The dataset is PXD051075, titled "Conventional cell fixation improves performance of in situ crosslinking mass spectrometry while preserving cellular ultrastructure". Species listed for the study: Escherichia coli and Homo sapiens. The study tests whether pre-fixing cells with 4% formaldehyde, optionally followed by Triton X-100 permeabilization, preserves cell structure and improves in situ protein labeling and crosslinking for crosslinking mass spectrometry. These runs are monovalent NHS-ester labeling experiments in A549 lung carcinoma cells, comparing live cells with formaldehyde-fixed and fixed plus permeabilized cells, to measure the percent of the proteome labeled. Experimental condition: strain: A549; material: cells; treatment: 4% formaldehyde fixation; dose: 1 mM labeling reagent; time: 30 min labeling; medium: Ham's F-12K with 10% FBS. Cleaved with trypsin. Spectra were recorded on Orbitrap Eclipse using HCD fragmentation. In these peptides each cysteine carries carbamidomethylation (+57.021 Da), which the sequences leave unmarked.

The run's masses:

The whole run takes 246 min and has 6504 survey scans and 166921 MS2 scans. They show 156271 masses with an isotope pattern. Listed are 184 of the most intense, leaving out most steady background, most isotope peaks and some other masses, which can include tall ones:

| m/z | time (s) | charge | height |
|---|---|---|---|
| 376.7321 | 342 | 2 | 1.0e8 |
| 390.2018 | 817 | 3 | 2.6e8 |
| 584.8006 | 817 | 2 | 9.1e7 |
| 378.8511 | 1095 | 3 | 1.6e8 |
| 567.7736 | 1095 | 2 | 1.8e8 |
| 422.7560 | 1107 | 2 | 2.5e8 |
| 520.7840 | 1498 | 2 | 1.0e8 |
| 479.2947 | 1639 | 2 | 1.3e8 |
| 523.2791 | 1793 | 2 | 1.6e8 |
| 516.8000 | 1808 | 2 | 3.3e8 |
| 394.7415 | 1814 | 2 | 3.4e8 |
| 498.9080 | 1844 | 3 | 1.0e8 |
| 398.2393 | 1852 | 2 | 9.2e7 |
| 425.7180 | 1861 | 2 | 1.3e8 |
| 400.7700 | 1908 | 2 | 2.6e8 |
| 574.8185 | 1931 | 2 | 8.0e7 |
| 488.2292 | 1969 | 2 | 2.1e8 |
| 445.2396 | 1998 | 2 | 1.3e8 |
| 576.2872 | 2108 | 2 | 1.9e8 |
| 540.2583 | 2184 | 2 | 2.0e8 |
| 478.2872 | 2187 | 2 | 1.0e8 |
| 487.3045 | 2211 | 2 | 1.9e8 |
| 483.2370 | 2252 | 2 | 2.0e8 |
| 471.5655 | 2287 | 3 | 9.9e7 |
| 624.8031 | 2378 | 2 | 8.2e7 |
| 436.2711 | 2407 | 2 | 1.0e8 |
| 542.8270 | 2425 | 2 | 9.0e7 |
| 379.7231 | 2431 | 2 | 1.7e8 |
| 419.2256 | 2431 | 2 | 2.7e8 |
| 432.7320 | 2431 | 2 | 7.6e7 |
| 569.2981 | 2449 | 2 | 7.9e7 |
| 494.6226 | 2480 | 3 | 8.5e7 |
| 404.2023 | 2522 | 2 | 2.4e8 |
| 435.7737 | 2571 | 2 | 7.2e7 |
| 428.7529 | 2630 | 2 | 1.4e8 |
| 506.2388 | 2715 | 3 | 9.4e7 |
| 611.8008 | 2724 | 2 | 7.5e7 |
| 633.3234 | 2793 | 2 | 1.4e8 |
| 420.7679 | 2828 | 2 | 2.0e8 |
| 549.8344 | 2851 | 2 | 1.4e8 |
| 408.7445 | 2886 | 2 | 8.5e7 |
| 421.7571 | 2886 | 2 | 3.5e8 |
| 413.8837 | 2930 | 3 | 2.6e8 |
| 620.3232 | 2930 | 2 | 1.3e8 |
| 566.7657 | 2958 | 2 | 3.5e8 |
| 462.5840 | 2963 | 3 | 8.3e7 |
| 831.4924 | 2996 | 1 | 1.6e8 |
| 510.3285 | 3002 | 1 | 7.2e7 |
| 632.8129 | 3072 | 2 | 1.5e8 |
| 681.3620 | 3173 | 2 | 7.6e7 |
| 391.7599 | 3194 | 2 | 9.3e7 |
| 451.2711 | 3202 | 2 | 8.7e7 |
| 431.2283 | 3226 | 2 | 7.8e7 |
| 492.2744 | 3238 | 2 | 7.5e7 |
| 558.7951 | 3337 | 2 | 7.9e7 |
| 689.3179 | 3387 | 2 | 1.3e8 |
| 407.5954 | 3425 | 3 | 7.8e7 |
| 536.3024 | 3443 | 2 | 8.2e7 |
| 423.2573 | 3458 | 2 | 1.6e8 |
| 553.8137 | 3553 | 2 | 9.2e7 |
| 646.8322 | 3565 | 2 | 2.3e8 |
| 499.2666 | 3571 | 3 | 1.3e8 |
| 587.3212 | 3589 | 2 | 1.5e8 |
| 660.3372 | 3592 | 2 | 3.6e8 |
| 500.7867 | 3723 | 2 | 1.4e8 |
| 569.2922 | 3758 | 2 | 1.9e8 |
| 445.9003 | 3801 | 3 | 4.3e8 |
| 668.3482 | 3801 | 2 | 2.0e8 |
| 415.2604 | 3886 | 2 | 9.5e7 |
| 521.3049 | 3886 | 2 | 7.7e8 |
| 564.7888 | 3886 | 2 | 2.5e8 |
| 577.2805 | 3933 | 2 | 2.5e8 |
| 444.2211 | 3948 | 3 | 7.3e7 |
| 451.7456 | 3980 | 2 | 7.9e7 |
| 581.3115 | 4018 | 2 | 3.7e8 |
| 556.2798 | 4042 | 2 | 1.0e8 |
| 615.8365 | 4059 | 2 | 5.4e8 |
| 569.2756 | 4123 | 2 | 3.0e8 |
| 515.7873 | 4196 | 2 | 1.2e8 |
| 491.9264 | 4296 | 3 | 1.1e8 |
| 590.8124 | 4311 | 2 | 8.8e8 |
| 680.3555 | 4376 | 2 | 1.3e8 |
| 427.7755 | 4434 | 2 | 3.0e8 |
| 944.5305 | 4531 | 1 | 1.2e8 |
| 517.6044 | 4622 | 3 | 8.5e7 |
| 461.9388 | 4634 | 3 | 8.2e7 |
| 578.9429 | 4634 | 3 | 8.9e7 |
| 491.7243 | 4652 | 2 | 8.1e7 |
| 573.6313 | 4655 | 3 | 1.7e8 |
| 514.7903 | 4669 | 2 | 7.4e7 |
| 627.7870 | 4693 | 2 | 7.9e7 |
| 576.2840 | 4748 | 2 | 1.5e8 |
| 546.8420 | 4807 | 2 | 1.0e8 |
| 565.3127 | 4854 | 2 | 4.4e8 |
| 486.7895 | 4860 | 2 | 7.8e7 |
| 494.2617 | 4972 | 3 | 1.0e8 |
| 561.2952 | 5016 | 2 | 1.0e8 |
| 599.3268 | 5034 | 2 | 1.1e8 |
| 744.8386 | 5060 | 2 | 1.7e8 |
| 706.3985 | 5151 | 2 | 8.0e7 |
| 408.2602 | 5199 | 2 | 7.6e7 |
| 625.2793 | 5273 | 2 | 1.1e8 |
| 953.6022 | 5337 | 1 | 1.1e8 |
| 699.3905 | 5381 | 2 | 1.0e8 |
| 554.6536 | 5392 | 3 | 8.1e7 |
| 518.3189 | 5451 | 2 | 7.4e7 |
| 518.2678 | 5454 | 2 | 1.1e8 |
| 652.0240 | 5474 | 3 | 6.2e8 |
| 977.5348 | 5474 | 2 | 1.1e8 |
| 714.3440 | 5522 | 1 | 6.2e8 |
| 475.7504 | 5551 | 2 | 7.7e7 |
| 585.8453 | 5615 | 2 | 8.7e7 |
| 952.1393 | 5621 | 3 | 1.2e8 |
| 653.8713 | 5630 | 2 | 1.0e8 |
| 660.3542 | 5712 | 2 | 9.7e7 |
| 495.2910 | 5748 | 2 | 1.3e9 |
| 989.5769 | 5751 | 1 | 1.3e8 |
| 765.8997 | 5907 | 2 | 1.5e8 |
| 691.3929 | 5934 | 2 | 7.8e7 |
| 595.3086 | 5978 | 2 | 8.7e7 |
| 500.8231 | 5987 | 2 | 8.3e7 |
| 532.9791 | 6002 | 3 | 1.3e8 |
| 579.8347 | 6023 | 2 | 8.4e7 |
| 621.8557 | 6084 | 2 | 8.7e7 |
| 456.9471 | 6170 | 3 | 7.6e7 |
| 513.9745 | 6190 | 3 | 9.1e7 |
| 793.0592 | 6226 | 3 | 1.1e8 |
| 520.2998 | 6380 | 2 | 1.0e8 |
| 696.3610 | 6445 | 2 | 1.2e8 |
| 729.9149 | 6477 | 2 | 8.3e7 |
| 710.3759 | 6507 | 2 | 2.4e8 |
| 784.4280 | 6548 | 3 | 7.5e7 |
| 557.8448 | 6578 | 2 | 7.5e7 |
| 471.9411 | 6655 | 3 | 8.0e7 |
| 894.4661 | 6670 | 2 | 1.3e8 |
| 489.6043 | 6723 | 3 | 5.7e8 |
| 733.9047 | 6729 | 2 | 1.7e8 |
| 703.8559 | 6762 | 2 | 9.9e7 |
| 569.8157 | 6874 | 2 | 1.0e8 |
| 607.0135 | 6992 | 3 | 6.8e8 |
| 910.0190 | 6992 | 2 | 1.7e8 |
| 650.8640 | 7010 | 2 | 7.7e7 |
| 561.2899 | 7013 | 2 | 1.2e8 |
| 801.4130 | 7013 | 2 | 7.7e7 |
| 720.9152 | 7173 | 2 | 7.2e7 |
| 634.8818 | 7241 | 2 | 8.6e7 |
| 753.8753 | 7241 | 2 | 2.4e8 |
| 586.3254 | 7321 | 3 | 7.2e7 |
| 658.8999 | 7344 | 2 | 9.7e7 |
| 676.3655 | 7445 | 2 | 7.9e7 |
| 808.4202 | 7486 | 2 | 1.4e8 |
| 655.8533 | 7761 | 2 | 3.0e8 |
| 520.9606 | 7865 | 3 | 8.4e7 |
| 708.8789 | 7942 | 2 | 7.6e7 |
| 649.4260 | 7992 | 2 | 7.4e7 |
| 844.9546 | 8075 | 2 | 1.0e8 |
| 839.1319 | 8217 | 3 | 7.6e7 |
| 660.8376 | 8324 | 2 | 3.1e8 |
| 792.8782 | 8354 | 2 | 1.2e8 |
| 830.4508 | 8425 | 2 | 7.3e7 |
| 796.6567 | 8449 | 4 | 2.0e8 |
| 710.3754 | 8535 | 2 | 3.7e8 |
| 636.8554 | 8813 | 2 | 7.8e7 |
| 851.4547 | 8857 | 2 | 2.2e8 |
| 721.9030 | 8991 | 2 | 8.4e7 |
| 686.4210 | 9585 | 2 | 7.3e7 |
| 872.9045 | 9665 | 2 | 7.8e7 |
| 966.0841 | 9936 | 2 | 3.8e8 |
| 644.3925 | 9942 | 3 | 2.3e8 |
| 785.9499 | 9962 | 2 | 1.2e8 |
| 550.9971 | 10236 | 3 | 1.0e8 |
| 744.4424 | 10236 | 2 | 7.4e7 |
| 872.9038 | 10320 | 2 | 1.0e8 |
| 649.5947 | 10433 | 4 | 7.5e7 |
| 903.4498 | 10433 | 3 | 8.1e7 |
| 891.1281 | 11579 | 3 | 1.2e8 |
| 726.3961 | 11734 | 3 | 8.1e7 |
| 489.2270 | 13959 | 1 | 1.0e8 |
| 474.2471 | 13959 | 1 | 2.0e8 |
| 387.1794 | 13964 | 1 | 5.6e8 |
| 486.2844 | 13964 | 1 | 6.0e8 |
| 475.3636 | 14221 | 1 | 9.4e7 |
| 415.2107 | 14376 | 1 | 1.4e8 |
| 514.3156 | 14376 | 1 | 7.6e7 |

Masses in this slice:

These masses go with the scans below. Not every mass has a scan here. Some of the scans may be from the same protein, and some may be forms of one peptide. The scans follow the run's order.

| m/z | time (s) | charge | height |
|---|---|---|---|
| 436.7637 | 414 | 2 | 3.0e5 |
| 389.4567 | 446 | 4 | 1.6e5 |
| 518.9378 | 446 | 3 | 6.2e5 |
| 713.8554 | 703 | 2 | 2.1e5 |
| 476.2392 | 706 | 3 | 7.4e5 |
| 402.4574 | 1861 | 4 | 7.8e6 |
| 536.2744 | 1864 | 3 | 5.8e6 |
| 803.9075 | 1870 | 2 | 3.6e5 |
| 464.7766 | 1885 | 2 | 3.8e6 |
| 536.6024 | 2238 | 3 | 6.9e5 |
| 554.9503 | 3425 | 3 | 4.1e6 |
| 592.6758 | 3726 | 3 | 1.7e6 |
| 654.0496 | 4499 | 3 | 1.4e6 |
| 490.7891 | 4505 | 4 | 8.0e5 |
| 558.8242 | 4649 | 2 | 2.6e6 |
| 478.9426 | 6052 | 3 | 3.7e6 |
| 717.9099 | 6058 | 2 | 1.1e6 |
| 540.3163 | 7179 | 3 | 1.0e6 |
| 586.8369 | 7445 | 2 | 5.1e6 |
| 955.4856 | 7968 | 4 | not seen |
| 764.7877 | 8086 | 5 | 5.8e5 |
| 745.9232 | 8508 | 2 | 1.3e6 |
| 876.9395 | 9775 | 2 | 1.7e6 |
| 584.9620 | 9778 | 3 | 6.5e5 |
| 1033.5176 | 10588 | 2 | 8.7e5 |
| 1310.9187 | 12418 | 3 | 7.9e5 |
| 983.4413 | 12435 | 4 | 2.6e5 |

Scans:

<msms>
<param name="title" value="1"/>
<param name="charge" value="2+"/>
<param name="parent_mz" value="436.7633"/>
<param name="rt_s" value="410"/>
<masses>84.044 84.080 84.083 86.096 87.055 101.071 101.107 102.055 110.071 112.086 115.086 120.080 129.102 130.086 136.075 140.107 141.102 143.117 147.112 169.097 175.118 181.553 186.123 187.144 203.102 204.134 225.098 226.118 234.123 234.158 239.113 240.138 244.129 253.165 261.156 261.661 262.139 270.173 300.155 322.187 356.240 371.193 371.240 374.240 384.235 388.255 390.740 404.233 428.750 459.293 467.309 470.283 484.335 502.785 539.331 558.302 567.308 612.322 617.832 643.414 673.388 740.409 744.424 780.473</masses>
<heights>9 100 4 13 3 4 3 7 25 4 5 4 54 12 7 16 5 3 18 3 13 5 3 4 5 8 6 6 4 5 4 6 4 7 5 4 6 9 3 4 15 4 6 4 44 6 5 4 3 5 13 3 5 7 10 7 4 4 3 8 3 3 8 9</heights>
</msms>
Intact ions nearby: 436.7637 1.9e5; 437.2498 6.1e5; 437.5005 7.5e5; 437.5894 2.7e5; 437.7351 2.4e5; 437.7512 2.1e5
Match: KAAEVLNK [probable, 90%]
Protein: Heterogeneous nuclear ribonucleoprotein M (HNRNPM, P52272)
Identified fragments:
- Imm-K-NH3, 84.080
- y1-H2O, 129.102
- y1, 147.112
- Imm-L/I, 86.096
- y1-NH3, 130.086
- Imm-E-H2O, 84.044
- y7, 744.424
- b3-H2O, 253.165
- Imm-E, 102.055
- y2, 261.156
- y3, 374.240
- y2-NH3, 244.129
- y6, 673.388
- Imm-N, 87.055
- a1, 101.107

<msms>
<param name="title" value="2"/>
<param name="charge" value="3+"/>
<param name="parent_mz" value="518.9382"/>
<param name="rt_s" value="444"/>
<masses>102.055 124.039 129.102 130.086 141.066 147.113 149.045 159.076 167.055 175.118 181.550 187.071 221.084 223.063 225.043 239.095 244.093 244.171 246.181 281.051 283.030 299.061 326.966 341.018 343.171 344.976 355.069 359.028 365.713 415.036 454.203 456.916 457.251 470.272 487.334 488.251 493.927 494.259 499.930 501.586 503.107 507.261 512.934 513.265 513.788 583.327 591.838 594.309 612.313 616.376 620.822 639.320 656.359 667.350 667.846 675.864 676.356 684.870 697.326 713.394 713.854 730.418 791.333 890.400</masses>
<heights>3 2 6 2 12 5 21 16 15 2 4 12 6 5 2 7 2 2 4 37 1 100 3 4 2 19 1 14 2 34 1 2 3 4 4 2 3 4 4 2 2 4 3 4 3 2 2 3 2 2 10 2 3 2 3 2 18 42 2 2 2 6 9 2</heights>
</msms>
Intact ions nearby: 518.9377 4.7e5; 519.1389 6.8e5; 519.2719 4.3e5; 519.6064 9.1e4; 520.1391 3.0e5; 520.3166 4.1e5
Match: GEGERPAQNEK(prop)RK [probable, 90%]
Protein: Heterogeneous nuclear ribonucleoprotein M (HNRNPM, P52272)
Identified fragments:
- y11²⁺, 684.870
- y11-NH3²⁺, 676.356
- a2, 159.076
- b2, 187.071
- y1-H2O, 129.102
- y5, 730.418
- y1, 147.113
- y3, 487.334
- y12³⁺, 499.930
- int EK(prop)R, 470.272
- prec-NH3³⁺, 513.265
- y11³⁺ isotope, 457.251
- prec-H2O³⁺, 512.934
- y8²⁺, 513.788
- Imm-E, 102.055
- y10²⁺, 656.359
- b7, 697.326
- y1-NH3, 130.086
- y11³⁺, 456.916
- y9-NH3²⁺, 583.327
- y3²⁺, 244.171
- int GER, 343.171
- y4, 616.376
- y9²⁺, 591.838
- y11-H2O²⁺, 675.864
- y5²⁺, 365.713
- y5-NH3, 713.394
- b3, 244.093

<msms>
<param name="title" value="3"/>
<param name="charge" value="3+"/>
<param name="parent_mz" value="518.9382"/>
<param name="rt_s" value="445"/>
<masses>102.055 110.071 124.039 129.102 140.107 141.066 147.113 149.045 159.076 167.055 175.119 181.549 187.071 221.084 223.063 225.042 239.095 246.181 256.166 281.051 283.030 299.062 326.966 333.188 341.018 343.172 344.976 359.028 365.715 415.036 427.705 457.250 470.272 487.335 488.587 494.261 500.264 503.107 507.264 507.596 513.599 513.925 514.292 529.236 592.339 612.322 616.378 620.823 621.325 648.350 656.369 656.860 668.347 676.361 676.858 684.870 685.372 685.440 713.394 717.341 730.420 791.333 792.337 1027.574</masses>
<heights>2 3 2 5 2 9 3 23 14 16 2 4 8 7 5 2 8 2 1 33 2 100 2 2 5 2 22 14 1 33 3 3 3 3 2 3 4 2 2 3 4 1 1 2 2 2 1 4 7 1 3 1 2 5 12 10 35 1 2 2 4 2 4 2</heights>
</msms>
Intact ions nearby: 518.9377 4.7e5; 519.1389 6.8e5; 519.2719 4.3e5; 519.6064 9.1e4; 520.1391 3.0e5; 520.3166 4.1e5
Match: GEGERPAQNEK(prop)RK [possible, 40%]; or none of these [possible, 60%]
Protein: Heterogeneous nuclear ribonucleoprotein M (HNRNPM, P52272), if the peptide is right
Identified fragments:
- a2, 159.076
- y11²⁺, 684.870
- b2, 187.071
- y1-H2O, 129.102
- y11-NH3²⁺, 676.361
- y5, 730.420
- y1, 147.113
- y3, 487.335
- Imm-E, 102.055
- y5-NH3, 713.394
- b5, 529.236
- y5²⁺, 365.715
- y4, 616.378

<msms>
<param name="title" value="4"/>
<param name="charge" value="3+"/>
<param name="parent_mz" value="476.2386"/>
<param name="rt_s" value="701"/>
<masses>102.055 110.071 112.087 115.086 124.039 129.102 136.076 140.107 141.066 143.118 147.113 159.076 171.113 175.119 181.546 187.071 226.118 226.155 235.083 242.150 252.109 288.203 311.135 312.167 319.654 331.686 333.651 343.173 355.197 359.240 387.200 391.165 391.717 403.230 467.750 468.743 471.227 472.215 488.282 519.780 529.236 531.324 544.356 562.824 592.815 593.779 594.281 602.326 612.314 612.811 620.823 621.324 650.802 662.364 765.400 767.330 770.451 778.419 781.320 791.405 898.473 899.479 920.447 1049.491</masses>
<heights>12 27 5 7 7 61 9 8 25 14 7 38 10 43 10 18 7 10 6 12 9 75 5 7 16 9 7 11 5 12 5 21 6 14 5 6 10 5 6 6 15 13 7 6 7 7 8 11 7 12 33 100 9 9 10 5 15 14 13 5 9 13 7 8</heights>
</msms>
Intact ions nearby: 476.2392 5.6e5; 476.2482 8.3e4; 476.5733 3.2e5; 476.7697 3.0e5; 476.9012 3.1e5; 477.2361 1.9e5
Compared with scan 2, the neutral mass is about 128.10 Da lighter. Recurring here: that scan's b2. Shifted by that mass, divided by the ion's charge: that scan's y3 to 359.240 (y2 here), y4 to 488.282 (y3 here), y5 to 602.326 (y4 here), y11²⁺ to 620.823 (y10²⁺ here).
Match: GEGERPAQNEK(prop)R [probable, 90%]
Protein: Heterogeneous nuclear ribonucleoprotein M (HNRNPM, P52272)
Identified fragments:
- y1, 175.119
- a2, 159.076
- y10²⁺, 620.823
- b2, 187.071
- b5, 529.236
- Imm-E, 102.055
- y2, 359.240
- int GER, 343.173
- y4, 602.326
- y7, 898.473
- y10-NH3²⁺, 612.314
- y3, 488.282
- Imm-R-NH3, 112.087
- int EGER, 472.215

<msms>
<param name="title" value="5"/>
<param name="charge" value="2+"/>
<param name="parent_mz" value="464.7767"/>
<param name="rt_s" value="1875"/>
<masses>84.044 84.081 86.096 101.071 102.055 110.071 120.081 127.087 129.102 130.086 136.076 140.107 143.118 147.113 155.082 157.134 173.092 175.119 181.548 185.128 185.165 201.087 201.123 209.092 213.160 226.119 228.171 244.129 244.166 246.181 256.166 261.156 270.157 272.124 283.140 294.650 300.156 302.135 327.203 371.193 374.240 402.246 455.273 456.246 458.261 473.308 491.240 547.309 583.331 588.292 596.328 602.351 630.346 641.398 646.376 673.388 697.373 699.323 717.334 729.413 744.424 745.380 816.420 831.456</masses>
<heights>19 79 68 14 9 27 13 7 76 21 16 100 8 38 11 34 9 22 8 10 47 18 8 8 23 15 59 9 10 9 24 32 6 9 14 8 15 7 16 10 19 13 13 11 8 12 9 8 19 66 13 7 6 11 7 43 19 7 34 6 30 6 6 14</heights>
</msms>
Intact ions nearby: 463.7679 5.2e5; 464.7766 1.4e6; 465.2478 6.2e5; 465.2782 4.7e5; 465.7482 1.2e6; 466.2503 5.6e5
Compared with scan 1, the neutral mass is about 56.03 Da heavier. Recurring here: that scan's y1, y2, y3, y6 and y7.
Match: K(prop)AAEVLNK [likely, 80%]; or (prop)-KAAEVLNK [unlikely, 10%]
Protein: Heterogeneous nuclear ribonucleoprotein M (HNRNPM, P52272)
Identified fragments (best match):
- Imm-K-NH3, 84.081
- y1-H2O, 129.102
- Imm-L/I, 86.096
- a2, 228.171
- y6, 673.388
- y1, 147.113
- a1, 157.134
- y2, 261.156
- y7, 744.424
- b2, 256.166
- y1-NH3, 130.086
- y3, 374.240
- Imm-E-H2O, 84.044
- b3, 327.203
- int AEV, 300.156
- y4, 473.308
- b4, 456.246
- int AAEV, 371.193
- Imm-E, 102.055
- int AAE, 272.124
- y2-NH3, 244.129
- y5, 602.351

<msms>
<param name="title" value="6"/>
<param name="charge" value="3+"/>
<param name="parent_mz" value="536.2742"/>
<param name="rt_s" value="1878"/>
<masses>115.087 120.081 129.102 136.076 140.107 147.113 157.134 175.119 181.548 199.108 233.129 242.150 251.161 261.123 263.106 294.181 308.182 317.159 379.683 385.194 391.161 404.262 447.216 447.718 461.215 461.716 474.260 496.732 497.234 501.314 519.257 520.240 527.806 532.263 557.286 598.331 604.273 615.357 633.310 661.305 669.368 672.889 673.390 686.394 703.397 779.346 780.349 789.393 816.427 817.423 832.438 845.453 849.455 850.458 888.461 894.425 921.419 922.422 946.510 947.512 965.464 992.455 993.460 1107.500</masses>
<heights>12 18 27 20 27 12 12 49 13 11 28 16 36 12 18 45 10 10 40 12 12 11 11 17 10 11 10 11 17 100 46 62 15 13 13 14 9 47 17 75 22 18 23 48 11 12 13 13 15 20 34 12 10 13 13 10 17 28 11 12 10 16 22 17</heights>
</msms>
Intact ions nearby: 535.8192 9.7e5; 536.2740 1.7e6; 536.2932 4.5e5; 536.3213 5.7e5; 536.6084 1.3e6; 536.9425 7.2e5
Match: GGNRFEPYANPTKR [confident, 99%]
Protein: Heterogeneous nuclear ribonucleoprotein M (HNRNPM, P52272)
Identified fragments:
- y4, 501.314
- b6, 661.305
- y1, 175.119
- y6, 686.394
- y5, 615.357
- b7²⁺, 379.683
- y4²⁺, 251.161
- y7-NH3, 832.438
- int PY-CO, 233.129
- y6-NH3, 669.368
- Imm-Y, 136.076
- Imm-F, 120.081
- b8, 921.419
- a6, 633.310
- b9, 992.455
- y5-NH3, 598.331
- b5, 532.263
- y8 isotope, 947.512
- int PY, 261.123
- b4, 385.194
- y8, 946.510
- y3, 404.262
- b8²⁺ isotope, 461.716
- int PT, 199.108
- b9²⁺, 496.732
- b8²⁺, 461.215
- y5²⁺, 308.182
- y7, 849.455

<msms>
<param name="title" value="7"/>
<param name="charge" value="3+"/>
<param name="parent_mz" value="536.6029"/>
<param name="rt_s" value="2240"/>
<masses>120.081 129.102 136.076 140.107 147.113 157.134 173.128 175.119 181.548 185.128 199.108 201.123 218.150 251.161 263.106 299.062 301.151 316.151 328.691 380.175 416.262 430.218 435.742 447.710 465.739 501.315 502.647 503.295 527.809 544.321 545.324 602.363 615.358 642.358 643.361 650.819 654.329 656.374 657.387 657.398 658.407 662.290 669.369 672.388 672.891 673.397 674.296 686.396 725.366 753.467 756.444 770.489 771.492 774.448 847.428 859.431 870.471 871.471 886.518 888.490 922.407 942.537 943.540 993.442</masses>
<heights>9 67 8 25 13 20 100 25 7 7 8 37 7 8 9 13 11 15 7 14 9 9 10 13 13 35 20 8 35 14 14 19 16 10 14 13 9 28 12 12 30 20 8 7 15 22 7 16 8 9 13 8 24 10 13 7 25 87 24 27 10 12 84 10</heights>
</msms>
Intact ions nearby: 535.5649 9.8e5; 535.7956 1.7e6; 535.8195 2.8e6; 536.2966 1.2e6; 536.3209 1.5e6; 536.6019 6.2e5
Against scan 6, this peptide measures about 0.99 Da heavier. The peaks in common include scan 6's y1, y4, y4²⁺, y5 and y6. Shifted by that mass, divided by the ion's charge: scan 6's b6 to 662.290, b7²⁺ to 380.175, b8 to 922.407, b9 to 993.442.
Match: GGN(deam)RFEPYANPTKR [likely, 80%]; or none of these [unlikely, 20%]
Protein: Heterogeneous nuclear ribonucleoprotein M (HNRNPM, P52272), if the peptide is right
Identified fragments:
- y4, 501.315
- y1, 175.119
- b6, 662.290
- y5, 615.358
- y6, 686.396
- b7²⁺, 380.175
- b8, 922.407
- b9, 993.442
- Imm-F, 120.081
- y4²⁺, 251.161
- Imm-Y, 136.076
- y6-NH3, 669.369

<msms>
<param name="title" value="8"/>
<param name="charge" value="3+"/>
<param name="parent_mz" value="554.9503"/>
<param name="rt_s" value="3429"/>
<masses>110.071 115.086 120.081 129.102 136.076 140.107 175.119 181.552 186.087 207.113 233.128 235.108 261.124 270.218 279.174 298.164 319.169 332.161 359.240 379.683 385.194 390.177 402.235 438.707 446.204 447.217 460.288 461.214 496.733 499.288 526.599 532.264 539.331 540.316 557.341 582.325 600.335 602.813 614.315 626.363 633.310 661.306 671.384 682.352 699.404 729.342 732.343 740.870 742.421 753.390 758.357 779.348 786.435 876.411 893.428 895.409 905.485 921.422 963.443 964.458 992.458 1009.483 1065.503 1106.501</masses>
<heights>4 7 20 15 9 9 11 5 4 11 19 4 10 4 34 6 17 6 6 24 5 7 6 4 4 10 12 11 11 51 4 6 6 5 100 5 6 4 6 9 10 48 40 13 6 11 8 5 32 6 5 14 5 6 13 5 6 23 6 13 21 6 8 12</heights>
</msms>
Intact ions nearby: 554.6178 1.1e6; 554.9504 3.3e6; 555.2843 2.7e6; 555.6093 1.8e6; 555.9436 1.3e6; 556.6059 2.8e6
Against scan 6, the neutral mass is about 56.03 Da heavier. Shared peaks include scan 6's b5, b6, b7²⁺, b8, b8²⁺, b9, b9²⁺ and y1. Moved by the same mass, divided by the ion's charge: scan 6's y3 to 460.288, y4 to 557.341, y4²⁺ to 279.174, y5 to 671.384, y6 to 742.421.
Match: GGNRFEPYANPTK(prop)R [probable, 90%]
Protein: Heterogeneous nuclear ribonucleoprotein M (HNRNPM, P52272)
Identified fragments:
- y4, 557.341
- b6, 661.306
- y5, 671.384
- y4²⁺, 279.174
- y6, 742.421
- b7²⁺, 379.683
- b8, 921.422
- b9, 992.458
- Imm-F, 120.081
- int PY-CO, 233.128
- a9, 964.458
- a8, 893.428
- y3, 460.288
- b10, 1106.501
- b9²⁺, 496.733
- y1, 175.119
- int YA-CO, 207.113
- b8²⁺, 461.214
- int PY, 261.124
- a6, 633.310
- Imm-Y, 136.076
- y2, 359.240
- int PYA, 332.161
- y7, 905.485
- y4-H2O, 539.331
- b5, 532.264
- y4-NH3, 540.316
- b4, 385.194
- b7, 758.357
- int YA, 235.108
- int AN, 186.087
- int PYAN, 446.204

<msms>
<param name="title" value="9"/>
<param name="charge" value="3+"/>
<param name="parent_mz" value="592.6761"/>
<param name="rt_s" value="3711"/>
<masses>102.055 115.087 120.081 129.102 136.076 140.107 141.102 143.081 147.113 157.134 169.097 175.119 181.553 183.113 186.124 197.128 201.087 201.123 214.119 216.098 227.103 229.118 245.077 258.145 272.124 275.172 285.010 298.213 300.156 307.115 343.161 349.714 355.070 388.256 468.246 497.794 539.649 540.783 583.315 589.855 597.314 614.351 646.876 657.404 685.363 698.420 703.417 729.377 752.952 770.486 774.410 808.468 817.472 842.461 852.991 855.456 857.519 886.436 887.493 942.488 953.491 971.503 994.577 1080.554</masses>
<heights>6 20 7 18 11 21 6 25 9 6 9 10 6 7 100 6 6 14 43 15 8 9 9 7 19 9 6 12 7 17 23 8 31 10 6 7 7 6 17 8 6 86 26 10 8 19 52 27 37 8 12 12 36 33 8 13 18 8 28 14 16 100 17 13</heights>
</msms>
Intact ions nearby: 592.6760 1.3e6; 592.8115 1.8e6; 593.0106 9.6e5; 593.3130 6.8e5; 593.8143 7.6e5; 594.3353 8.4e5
Match: AAEVLNK(prop)HSLSGRPLK [probable, 90%]
Protein: Heterogeneous nuclear ribonucleoprotein M (HNRNPM, P52272)
Identified fragments:
- y12²⁺, 703.417
- y13²⁺, 752.952
- y14²⁺, 817.472
- y11²⁺, 646.876
- b2, 143.081
- a2, 115.087
- b3, 272.124
- y1-H2O, 129.102
- y8, 857.519
- y9, 994.577
- y14-H2O²⁺, 808.468
- y6, 657.404
- y1, 147.113
- y10²⁺, 589.855
- y7, 770.486
- y15²⁺, 852.991
- int LSG, 258.145
- y9²⁺, 497.794
- int AEV, 300.156
- Imm-E, 102.055

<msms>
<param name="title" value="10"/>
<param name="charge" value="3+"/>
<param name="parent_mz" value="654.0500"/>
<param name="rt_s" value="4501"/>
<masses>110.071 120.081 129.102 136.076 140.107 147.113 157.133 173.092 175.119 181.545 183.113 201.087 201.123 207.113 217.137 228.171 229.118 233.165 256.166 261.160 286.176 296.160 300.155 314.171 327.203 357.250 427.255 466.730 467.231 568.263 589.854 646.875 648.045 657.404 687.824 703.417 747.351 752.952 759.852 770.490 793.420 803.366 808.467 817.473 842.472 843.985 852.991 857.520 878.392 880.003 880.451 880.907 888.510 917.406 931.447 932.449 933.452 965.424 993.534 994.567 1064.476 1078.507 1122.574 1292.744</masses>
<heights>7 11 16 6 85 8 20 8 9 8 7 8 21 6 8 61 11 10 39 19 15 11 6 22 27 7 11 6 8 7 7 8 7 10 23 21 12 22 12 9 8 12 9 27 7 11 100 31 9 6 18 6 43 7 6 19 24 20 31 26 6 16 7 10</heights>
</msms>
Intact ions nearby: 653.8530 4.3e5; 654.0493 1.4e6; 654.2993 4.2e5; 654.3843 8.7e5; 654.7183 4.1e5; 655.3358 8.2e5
Relative to scan 9, this peptide measures about 184.12 Da heavier. Recurring here: scan 9's y7, y8, y10²⁺, y11²⁺, y12²⁺, y13²⁺, y14²⁺ and y15²⁺. Moved by the same mass: scan 9's b2 to 327.203 (b3 here).
Match: K(prop)AAEVLNK(prop)HSLSGRPLK [probable, 90%]
Protein: Heterogeneous nuclear ribonucleoprotein M (HNRNPM, P52272)
Identified fragments:
- y15²⁺, 852.991
- a2, 228.171
- y16²⁺, 888.510
- b2, 256.166
- y8, 857.520
- y14²⁺, 817.473
- b3, 327.203
- y13²⁺, 752.952
- y12²⁺, 703.417
- int SL, 201.123
- a1, 157.133
- y1-H2O, 129.102
- y15-H2O²⁺, 843.985
- int EV, 229.118
- y6, 657.404
- y11, 1292.744
- y7, 770.490
- y14-H2O²⁺, 808.467
- int AE, 201.087
- y11²⁺, 646.875
- int AE-CO, 173.092
- y1, 147.113
- Imm-H, 110.071
- y10²⁺, 589.854
- y3, 357.250
- int SL-H2O, 183.113
- prec-H2O³⁺, 648.045
- int AEV, 300.155
- y16-NH3²⁺, 880.003

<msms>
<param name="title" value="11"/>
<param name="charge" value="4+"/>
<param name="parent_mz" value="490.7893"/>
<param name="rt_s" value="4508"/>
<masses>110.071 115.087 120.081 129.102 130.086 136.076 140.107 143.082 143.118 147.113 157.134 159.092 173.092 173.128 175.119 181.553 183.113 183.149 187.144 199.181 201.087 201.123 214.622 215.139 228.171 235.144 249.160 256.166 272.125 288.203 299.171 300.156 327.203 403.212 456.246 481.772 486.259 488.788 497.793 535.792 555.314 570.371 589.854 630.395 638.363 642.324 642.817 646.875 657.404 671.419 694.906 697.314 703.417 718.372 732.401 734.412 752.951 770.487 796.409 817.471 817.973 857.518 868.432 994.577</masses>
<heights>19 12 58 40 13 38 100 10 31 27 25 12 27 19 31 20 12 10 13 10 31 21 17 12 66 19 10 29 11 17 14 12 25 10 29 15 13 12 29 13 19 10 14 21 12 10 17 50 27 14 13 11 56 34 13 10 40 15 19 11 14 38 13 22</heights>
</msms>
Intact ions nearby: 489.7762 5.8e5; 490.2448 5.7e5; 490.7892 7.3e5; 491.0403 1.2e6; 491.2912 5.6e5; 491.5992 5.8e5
Same neutral mass as scan 10, at another charge and at about the same time. The peaks in common include that scan's y6, y7, y8, y10²⁺, y11²⁺, y12²⁺, y13²⁺ and y14²⁺.
Match: K(prop)AAEVLNK(prop)HSLSGRPLK [probable, 90%]
Protein: Heterogeneous nuclear ribonucleoprotein M (HNRNPM, P52272)
Identified fragments:
- a2, 228.171
- y12²⁺, 703.417
- y11²⁺, 646.875
- y13²⁺, 752.951
- y1-H2O, 129.102
- y8, 857.518
- int AE, 201.087
- b2, 256.166
- b4, 456.246
- y9²⁺, 497.793
- int AE-CO, 173.092
- y6, 657.404
- y1, 147.113
- b3, 327.203
- a1, 157.134
- y9, 994.577
- int SL, 201.123
- Imm-H, 110.071
- int SL-CO, 173.128
- b5, 555.314
- y7, 770.487
- y14²⁺ isotope, 817.973
- y10²⁺, 589.854
- int NK(prop), 299.171
- y12-NH3²⁺, 694.906
- y1-NH3, 130.086
- y9-H2O²⁺, 488.788
- int AA-CO, 115.087
- int SL-H2O, 183.113
- int AEV, 300.156
- y11-NH3²⁺, 638.363
- y14²⁺, 817.471
- int AAE, 272.125
- y5, 570.371
- int AA, 143.082

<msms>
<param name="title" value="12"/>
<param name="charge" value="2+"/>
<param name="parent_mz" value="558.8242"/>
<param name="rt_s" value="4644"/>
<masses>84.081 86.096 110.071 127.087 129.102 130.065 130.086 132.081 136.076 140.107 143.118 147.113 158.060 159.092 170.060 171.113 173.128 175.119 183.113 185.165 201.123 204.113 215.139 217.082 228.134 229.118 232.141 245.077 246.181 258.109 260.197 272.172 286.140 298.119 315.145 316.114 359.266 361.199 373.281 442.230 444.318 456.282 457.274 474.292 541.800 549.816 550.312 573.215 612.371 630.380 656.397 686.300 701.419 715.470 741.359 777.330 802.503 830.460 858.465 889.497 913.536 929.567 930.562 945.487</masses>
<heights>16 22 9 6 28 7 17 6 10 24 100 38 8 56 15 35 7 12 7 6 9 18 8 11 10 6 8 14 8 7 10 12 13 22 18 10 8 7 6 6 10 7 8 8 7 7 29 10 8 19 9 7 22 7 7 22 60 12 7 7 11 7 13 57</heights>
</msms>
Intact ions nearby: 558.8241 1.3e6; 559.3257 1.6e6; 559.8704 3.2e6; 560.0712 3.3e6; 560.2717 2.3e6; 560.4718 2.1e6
Match: WQSLKDLVK [confident, 99%]
Protein: Heterogeneous nuclear ribonucleoprotein M (HNRNPM, P52272)
Identified fragments:
- y7, 802.503
- Imm-W, 159.092
- y1, 147.113
- prec-NH3²⁺, 550.312
- y1-H2O, 129.102
- Imm-L/I, 86.096
- b2-NH3, 298.119
- b2, 315.145
- y1-NH3, 130.086
- Imm-K-NH3, 84.081
- y8, 930.562
- y8-NH3, 913.536
- y3, 359.266
- y4, 474.292
- int QSLK, 457.274
- y2, 246.181
- y4-H2O, 456.282
- b6-NH3, 741.359
- y6, 715.470
- prec-H2O²⁺, 549.816
Likely co-fragmented peptide: AVDEAADALLK/2 at m/z 558.30, with b2 171.113, y2 260.197, b3 286.140, y3 373.281, y4 444.318, y6 630.380, y7 701.419, y8 830.460, y9 945.487

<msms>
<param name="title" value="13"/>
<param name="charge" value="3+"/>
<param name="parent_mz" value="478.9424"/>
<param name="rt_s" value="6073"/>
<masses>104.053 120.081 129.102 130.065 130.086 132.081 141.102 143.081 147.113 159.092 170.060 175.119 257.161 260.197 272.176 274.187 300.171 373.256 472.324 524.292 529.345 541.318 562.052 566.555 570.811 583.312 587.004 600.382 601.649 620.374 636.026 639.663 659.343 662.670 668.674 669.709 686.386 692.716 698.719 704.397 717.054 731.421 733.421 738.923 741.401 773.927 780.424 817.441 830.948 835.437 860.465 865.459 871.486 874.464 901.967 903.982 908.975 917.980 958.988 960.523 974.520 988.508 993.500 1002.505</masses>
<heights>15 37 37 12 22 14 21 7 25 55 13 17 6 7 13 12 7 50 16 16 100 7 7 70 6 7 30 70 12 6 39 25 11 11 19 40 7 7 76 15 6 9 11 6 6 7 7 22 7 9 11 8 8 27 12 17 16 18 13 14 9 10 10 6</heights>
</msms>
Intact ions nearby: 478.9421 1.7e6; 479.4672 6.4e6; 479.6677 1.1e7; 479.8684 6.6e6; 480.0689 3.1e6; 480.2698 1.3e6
Match: LKEVFSMAGVVVR [confident, 98%]
Protein: Heterogeneous nuclear ribonucleoprotein M (HNRNPM, P52272)
Identified fragments:
- y5, 529.345
- y6, 600.382
- y3, 373.256
- Imm-F, 120.081
- y1, 175.119
- y4, 472.324
- y10-NH3²⁺, 524.292
- b6, 704.397
- Imm-M, 104.053
- y2, 274.187
- b7, 835.437
- y7, 731.421
- b6-H2O, 686.386
- y2-NH3, 257.161

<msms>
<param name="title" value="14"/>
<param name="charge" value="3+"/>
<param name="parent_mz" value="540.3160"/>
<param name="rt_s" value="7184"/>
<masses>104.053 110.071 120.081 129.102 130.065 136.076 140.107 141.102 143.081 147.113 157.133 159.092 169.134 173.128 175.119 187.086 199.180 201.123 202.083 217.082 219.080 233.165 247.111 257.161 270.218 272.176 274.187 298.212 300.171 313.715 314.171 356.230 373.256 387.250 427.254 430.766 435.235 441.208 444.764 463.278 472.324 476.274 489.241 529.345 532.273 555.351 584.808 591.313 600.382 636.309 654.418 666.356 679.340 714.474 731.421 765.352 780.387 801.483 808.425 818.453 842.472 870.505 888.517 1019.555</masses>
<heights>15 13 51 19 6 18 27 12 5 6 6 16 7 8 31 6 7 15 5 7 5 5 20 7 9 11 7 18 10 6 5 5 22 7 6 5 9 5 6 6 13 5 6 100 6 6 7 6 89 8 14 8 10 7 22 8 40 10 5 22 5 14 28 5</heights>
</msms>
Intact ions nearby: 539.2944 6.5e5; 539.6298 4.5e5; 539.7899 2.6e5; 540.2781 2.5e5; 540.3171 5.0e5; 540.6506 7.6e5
Match: K(prop)LKEVFSMAGVVVR [possible, 45%]; or KLK(prop)EVFSMAGVVVR [possible, 45%]
Protein: Heterogeneous nuclear ribonucleoprotein M (HNRNPM, P52272)
Identified fragments (best match):
- y5, 529.345
- y6, 600.382
- Imm-F, 120.081
- y1, 175.119
- b7, 888.517
- y3, 373.256
- y7, 731.421
- y8, 818.453
- b2, 298.212
- Imm-M, 104.053
- b5, 654.418
- b7-H2O, 870.505
- y4, 472.324
- b6, 801.483
- a2, 270.218
- y2, 274.187
- y2-NH3, 257.161
- a1, 157.133
- b4, 555.351
- b7²⁺, 444.764
- b8, 1019.555
- y3-NH3, 356.230
- int SM, 219.080

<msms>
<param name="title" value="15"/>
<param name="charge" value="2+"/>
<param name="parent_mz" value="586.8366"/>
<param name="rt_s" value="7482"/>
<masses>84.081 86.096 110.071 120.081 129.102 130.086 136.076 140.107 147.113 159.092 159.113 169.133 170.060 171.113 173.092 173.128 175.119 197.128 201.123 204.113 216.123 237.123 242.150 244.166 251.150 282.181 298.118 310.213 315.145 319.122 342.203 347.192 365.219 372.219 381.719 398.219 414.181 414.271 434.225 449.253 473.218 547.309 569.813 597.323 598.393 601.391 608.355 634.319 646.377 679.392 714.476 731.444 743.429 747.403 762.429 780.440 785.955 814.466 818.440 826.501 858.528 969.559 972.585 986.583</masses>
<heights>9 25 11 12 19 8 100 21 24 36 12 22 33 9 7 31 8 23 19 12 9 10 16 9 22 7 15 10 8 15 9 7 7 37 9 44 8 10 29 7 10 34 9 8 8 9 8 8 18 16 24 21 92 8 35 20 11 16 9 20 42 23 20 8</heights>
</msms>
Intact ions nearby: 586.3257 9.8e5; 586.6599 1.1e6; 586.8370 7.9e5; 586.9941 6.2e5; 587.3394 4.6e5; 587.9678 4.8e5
Match: WQSLK(prop)DLVK [possible, 40%]; or none of these [possible, 60%]
Protein: Heterogeneous nuclear ribonucleoprotein M (HNRNPM, P52272), if the peptide is right
Identified fragments:
- y7, 858.528
- Imm-W, 159.092
- Imm-L/I, 86.096
- y1, 147.113
- y8-NH3, 969.559
- y1-H2O, 129.102
- b2-NH3, 298.118
- Imm-K-NH3, 84.081
- b2, 315.145
- y1-NH3, 130.086
- y8, 986.583

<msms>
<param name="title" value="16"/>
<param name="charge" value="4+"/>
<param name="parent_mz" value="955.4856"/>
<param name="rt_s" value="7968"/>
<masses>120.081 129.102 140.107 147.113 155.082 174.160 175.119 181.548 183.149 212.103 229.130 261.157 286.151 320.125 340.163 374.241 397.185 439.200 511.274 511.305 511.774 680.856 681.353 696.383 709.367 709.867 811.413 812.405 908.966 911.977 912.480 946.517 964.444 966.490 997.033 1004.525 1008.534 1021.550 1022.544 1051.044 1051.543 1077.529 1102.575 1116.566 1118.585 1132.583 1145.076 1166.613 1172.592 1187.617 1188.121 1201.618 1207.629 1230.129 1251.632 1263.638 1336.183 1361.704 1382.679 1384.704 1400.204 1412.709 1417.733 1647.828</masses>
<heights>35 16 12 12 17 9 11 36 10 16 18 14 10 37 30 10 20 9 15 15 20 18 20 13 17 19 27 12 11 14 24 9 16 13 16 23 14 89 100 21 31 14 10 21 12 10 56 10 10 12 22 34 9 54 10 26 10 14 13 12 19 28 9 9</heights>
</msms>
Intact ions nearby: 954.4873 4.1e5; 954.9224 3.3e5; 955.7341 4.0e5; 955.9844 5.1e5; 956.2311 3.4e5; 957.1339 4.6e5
Match: GDFFPPERPQQLPHGLGGIGMGLGPGGQPIDANHLNK [probable, 90%]
Protein: Heterogeneous nuclear ribonucleoprotein M (HNRNPM, P52272)
Identified fragments:
- b19²⁺, 1022.544
- y9, 1021.550
- b22²⁺, 1145.076
- b24²⁺, 1230.129
- b3, 320.125
- Imm-F, 120.081
- b23²⁺, 1201.618
- b20²⁺ isotope, 1051.543
- int PGGQ, 340.163
- b12, 1412.709
- y7, 811.413
- y12, 1263.638
- y35⁴⁺, 912.480
- y9-NH3, 1004.525
- b20²⁺, 1051.044
- b21²⁺, 1116.566
- y13²⁺ isotope, 681.353
- y14²⁺ isotope, 709.867
- y13²⁺, 680.856
- int GP, 155.082
- y14²⁺, 709.367
- y1-H2O, 129.102
- int GPG, 212.103
- y9²⁺, 511.274
- y4, 511.305
- y2, 261.157
- y6, 696.383
- y1, 147.113
- a12, 1384.704
- b16²⁺, 908.966
- y10-NH3, 1132.583
- y3, 374.241
- int ER, 286.151
- y14, 1417.733

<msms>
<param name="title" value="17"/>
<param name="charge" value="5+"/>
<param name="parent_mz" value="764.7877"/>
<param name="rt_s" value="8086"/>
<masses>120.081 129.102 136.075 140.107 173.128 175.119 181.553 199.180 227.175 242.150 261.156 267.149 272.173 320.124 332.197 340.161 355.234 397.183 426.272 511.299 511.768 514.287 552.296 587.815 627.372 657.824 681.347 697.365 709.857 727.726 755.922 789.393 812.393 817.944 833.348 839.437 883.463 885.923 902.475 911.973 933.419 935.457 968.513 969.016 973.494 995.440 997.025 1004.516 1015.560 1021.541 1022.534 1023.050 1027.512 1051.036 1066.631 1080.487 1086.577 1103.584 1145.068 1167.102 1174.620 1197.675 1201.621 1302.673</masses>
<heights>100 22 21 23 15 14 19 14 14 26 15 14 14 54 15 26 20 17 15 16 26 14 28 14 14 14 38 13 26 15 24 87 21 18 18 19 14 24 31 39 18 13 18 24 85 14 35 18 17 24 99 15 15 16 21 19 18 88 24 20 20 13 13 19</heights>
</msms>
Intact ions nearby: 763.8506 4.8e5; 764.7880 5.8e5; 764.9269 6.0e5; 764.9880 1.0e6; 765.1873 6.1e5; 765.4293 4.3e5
Relative to scan 16, the neutral mass is about 0.99 Da heavier. The peaks in common include that scan's b3, b20²⁺, b22²⁺, b23²⁺, y2 and y4. Shifted by that mass, divided by the ion's charge: that scan's y6 to 697.365, y7 to 812.393, y9 to 1022.534, y9²⁺ to 511.768, y13²⁺ to 681.347.
Match: GDFFPPERPQQLPHGLGGIGMGLGPGGQPIDAN(deam)HLNK [probable, 85%]; or none of these [unlikely, 15%]
Protein: Heterogeneous nuclear ribonucleoprotein M (HNRNPM, P52272)
Identified fragments:
- Imm-F, 120.081
- y9, 1022.534
- b3, 320.124
- y13²⁺, 681.347
- y14²⁺, 709.857
- y9²⁺, 511.768
- int PGGQ, 340.161
- b22²⁺, 1145.068
- y1-H2O, 129.102
- y7, 812.393
- y9-H2O, 1004.516
- b20²⁺, 1051.036
- y4, 511.299
- y2, 261.156
- b23²⁺, 1201.621
- y6, 697.365

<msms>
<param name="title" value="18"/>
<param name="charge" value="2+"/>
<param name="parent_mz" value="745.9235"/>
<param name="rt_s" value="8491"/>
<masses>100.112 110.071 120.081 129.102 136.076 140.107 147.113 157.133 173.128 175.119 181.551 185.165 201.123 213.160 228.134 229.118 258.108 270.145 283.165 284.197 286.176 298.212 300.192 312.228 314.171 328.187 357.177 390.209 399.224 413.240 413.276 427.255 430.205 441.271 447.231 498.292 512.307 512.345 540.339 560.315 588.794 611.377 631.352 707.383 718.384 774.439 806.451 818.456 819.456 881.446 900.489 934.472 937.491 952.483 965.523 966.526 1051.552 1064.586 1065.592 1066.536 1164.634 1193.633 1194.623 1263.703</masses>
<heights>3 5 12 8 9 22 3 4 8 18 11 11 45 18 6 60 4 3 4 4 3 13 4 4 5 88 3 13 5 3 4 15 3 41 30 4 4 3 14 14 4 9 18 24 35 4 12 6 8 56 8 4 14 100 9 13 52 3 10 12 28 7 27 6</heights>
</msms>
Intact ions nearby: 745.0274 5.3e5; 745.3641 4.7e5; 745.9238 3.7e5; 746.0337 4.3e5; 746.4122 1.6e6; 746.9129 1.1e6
Match: LK(prop)EVFSMAGVVVR [possible, 40%]; or none of these [possible, 60%]
Protein: Heterogeneous nuclear ribonucleoprotein M (HNRNPM, P52272), if the peptide is right
Identified fragments:
- y1, 175.119
- b3, 427.255
- b2, 298.212
- Imm-F, 120.081
- y9, 965.523
- y11, 1193.633
- y8, 818.456
- y10, 1064.586

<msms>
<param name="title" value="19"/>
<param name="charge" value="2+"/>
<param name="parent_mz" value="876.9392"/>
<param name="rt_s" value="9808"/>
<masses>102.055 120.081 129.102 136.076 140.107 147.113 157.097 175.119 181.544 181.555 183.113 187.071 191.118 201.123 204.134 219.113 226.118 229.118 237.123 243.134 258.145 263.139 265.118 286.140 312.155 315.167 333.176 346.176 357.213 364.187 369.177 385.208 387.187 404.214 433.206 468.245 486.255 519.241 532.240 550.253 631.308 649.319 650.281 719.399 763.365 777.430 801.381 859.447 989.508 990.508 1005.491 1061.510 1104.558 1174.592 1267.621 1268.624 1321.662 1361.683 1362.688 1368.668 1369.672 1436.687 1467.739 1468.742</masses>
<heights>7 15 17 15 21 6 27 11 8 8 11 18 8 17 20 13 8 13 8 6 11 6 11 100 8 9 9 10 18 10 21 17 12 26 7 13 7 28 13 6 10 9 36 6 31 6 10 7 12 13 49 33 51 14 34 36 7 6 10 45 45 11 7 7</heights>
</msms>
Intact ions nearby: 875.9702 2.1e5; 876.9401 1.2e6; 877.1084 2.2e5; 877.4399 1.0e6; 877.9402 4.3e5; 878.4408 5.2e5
Match: VGEVTYVELLMDAEGK [confident, 99%]
Protein: Heterogeneous nuclear ribonucleoprotein M (HNRNPM, P52272)
Identified fragments:
- b3, 286.140
- y10, 1104.558
- y9, 1005.491
- y12 isotope, 1369.672
- y12, 1368.668
- y11 isotope, 1268.624
- y6, 650.281
- y11, 1267.621
- y7, 763.365
- y5, 519.241
- b2, 157.097
- y4, 404.214
- y2, 204.134
- a4, 357.213
- int GE, 187.071
- int VT, 201.123
- b4, 385.208
- a2, 129.102
- Imm-Y, 136.076
- int EV, 229.118
- b9, 990.508
- b5-H2O, 468.245
- y4-NH3, 387.187
- int TY, 265.118
- a3, 258.145
- int VT-H2O, 183.113
- b6-H2O, 631.308
- int VTY, 364.187
- int VTY-H2O, 346.176
- y3-H2O, 315.167
- y3, 333.176
- b6, 649.319
- int TY-CO, 237.123
- Imm-E, 102.055
- b5, 486.255
- y13 isotope, 1468.742
- y13, 1467.739
- int YV, 263.139
- int EL, 243.134
- y1, 147.113

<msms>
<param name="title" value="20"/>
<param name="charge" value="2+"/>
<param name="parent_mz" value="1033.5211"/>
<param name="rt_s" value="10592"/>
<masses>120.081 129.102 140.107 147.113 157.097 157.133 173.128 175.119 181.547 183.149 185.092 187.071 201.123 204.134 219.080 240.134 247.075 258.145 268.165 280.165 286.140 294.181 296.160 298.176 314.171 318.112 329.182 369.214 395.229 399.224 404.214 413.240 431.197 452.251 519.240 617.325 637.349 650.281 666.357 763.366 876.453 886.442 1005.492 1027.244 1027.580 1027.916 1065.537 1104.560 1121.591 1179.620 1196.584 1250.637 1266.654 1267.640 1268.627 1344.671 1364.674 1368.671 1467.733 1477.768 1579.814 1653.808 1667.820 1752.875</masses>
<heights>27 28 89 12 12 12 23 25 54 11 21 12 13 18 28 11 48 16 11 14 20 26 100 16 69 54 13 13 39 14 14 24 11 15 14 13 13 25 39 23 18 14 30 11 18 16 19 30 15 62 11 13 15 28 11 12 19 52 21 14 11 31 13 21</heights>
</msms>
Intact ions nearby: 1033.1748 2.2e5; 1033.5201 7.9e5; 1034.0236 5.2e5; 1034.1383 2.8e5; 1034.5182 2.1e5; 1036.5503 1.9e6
Compared with scan 19, this peptide measures about 313.16 Da heavier. Recurring here: scan 19's y4, y5, y6, y7, y9, y10, y12 and y13.
Match: EK(prop)VGEVTYVELLMDAEGK [probable, 90%]
Protein: Heterogeneous nuclear ribonucleoprotein M (HNRNPM, P52272)
Identified fragments:
- b2-H2O, 296.160
- b2, 314.171
- int MDA, 318.112
- y12, 1368.671
- b3-H2O, 395.229
- y15, 1653.808
- y10, 1104.560
- y9, 1005.492
- y1-H2O, 129.102
- y6, 650.281
- b3, 413.240
- y7, 763.366
- y13, 1467.733
- y16, 1752.875
- int VGE, 286.140
- y2, 204.134
- y8, 876.453
- b4-H2O, 452.251
- y4, 404.214
- y5, 519.240
- y1, 147.113
- int LMDA, 431.197

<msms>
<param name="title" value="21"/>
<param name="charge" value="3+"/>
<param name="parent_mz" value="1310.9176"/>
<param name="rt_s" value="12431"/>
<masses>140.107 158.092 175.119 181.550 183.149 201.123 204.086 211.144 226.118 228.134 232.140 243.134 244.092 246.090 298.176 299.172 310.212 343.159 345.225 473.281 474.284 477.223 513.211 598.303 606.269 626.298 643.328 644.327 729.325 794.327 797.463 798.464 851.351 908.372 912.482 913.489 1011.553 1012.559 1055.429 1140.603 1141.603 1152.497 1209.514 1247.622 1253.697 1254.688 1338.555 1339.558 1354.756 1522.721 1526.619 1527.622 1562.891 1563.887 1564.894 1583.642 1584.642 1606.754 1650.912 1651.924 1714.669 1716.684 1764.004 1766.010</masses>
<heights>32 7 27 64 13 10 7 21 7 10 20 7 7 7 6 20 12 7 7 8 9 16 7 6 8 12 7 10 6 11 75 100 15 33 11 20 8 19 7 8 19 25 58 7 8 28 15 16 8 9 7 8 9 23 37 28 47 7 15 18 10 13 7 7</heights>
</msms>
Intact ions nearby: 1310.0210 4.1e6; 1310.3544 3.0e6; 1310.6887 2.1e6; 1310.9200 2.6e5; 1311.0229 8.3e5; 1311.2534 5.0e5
Match: GIGMGNIGPAGMGMEGIGFGINK(prop)MGGMEGPFGGGMENMGR as its M+1 isotope [possible, 40%]; or none of these [possible, 60%]
Protein: Heterogeneous nuclear ribonucleoprotein M (HNRNPM, P52272), if the peptide is right
Identified fragments:
- y12, 1209.514
- y16 isotope, 1584.642
- y9, 908.372
- y16, 1583.642
- y1, 175.119
- y11, 1152.497
- y2, 232.140
- y13 isotope, 1339.558
- y4, 477.223
- y13, 1338.555
- y8, 851.351
- b7-NH3, 626.298
- y7, 794.327
- y17, 1714.669
- b7 isotope, 644.327
- b3, 228.134
- y15 isotope, 1527.622
- y5, 606.269
- b7, 643.328
- b6-NH3, 513.211
- y1-NH3, 158.092
- int GMG, 246.090
- y15, 1526.619
- int GPA, 226.118

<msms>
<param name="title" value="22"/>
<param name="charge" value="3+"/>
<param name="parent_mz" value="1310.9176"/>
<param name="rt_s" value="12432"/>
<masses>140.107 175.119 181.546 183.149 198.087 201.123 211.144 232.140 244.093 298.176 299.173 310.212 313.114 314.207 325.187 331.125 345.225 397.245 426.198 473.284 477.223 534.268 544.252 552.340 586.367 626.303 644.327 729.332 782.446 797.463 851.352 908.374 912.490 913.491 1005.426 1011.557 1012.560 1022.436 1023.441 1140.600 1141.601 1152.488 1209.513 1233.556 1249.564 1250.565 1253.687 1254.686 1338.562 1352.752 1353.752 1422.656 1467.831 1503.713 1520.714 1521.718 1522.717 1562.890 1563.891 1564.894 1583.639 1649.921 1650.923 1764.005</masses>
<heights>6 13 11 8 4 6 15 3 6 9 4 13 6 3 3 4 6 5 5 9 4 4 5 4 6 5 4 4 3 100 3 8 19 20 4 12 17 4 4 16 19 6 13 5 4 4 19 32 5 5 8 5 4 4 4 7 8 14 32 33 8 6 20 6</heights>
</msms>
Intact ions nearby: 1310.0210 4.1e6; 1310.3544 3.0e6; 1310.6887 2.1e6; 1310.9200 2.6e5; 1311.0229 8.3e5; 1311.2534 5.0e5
Match: GIGMGNIGPAGMGMEGIGFGINK(prop)MGGMEGPFGGGMENMGR as its M+1 isotope [possible, 40%]; or none of these [possible, 60%]
Protein: Heterogeneous nuclear ribonucleoprotein M (HNRNPM, P52272), if the peptide is right
Identified fragments:
- y1, 175.119
- y12, 1209.513
- y16, 1583.639
- y9, 908.374
- y11, 1152.488
- y13, 1338.562
- y24²⁺, 1250.565
- y4, 477.223
- y8, 851.352
- y2, 232.140

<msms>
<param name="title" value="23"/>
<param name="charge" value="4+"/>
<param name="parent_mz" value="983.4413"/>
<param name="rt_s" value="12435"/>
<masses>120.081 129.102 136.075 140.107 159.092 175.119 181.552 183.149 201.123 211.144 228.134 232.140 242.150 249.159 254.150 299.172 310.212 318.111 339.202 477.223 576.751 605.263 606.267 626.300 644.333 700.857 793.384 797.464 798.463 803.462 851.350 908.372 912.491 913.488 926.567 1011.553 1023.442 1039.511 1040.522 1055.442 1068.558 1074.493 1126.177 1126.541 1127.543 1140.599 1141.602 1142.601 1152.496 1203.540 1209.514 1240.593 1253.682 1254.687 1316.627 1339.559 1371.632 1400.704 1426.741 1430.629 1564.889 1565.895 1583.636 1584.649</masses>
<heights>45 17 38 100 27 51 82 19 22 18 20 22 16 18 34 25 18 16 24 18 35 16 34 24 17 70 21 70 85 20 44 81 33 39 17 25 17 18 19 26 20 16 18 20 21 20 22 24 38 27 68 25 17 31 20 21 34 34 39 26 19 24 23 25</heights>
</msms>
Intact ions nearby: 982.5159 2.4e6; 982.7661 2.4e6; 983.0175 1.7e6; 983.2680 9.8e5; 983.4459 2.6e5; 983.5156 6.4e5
Match: GIGMGNIGPAGMGMEGIGFGINK(prop)MGGMEGPFGGGMENMGR as its M+1 isotope [possible, 40%]; or none of these [possible, 60%]
Protein: Heterogeneous nuclear ribonucleoprotein M (HNRNPM, P52272), if the peptide is right
Identified fragments:
- y9, 908.372
- y12, 1209.514
- y1, 175.119
- Imm-F, 120.081
- y8, 851.350
- y11, 1152.496
- y11²⁺, 576.751
- y5, 606.267
- y10, 1055.442
- b16, 1430.629
- y16 isotope, 1584.649
- b7-NH3, 626.300
- int IGPA, 339.202
- y16, 1583.636
- y2, 232.140
- b3, 228.134
- y4, 477.223
- int GME, 318.111
- y12²⁺, 605.263

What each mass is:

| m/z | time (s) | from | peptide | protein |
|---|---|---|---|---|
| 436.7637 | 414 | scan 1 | KAAEVLNK | HNRNPM |
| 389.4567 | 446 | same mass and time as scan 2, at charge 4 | GEGERPAQNEK(prop)RK | HNRNPM |
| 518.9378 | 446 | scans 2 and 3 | GEGERPAQNEK(prop)RK | HNRNPM |
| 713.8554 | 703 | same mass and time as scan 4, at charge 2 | GEGERPAQNEK(prop)R | HNRNPM |
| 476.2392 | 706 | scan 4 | GEGERPAQNEK(prop)R | HNRNPM |
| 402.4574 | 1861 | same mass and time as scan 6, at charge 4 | GGNRFEPYANPTKR | HNRNPM |
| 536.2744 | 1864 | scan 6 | GGNRFEPYANPTKR | HNRNPM |
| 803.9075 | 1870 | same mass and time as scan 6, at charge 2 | GGNRFEPYANPTKR | HNRNPM |
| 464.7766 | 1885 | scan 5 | K(prop)AAEVLNK (site uncertain) | HNRNPM |
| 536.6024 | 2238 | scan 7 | GGN(deam)RFEPYANPTKR (uncertain) | HNRNPM, if the peptide is right |
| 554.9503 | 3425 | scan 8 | GGNRFEPYANPTK(prop)R | HNRNPM |
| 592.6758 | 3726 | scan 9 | AAEVLNK(prop)HSLSGRPLK | HNRNPM |
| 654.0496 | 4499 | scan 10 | K(prop)AAEVLNK(prop)HSLSGRPLK | HNRNPM |
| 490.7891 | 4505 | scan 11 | K(prop)AAEVLNK(prop)HSLSGRPLK | HNRNPM |
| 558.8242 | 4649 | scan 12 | WQSLKDLVK | HNRNPM |
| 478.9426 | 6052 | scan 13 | LKEVFSMAGVVVR | HNRNPM |
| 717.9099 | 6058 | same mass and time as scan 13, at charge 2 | LKEVFSMAGVVVR | HNRNPM |
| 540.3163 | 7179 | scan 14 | K(prop)LKEVFSMAGVVVR (site uncertain) | HNRNPM |
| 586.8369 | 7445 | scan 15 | WQSLK(prop)DLVK (only a guess) | HNRNPM, if the peptide is right |
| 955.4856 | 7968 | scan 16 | GDFFPPERPQQLPHGLGGIGMGLGPGGQPIDANHLNK | HNRNPM |
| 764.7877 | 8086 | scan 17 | GDFFPPERPQQLPHGLGGIGMGLGPGGQPIDAN(deam)HLNK | HNRNPM |
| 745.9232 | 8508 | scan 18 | LK(prop)EVFSMAGVVVR (only a guess) | HNRNPM, if the peptide is right |
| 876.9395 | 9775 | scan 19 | VGEVTYVELLMDAEGK | HNRNPM |
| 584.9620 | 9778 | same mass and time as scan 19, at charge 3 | VGEVTYVELLMDAEGK | HNRNPM |
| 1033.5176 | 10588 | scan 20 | EK(prop)VGEVTYVELLMDAEGK | HNRNPM |
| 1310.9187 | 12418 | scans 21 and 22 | GIGMGNIGPAGMGMEGIGFGINK(prop)MGGMEGPFGGGMENMGR as its M+1 isotope (only a guess) | HNRNPM, if the peptide is right |
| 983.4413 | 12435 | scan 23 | GIGMGNIGPAGMGMEGIGFGINK(prop)MGGMEGPFGGGMENMGR as its M+1 isotope (only a guess) | HNRNPM, if the peptide is right |

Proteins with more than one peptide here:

- Scans 1, 2, 4, 5, 6, 8, 9, 10, 11, 12, 13, 14, 16, 17, 19 and 20: 12 peptides of Heterogeneous nuclear ribonucleoprotein M (HNRNPM, P52272). These scans cover residues 38-50, 57-70, 84-110, 127-143, 219-232 and 286-322 of its 730 residues. Scans 3, 7, 15, 18, 21, 22 and 23 may belong here too.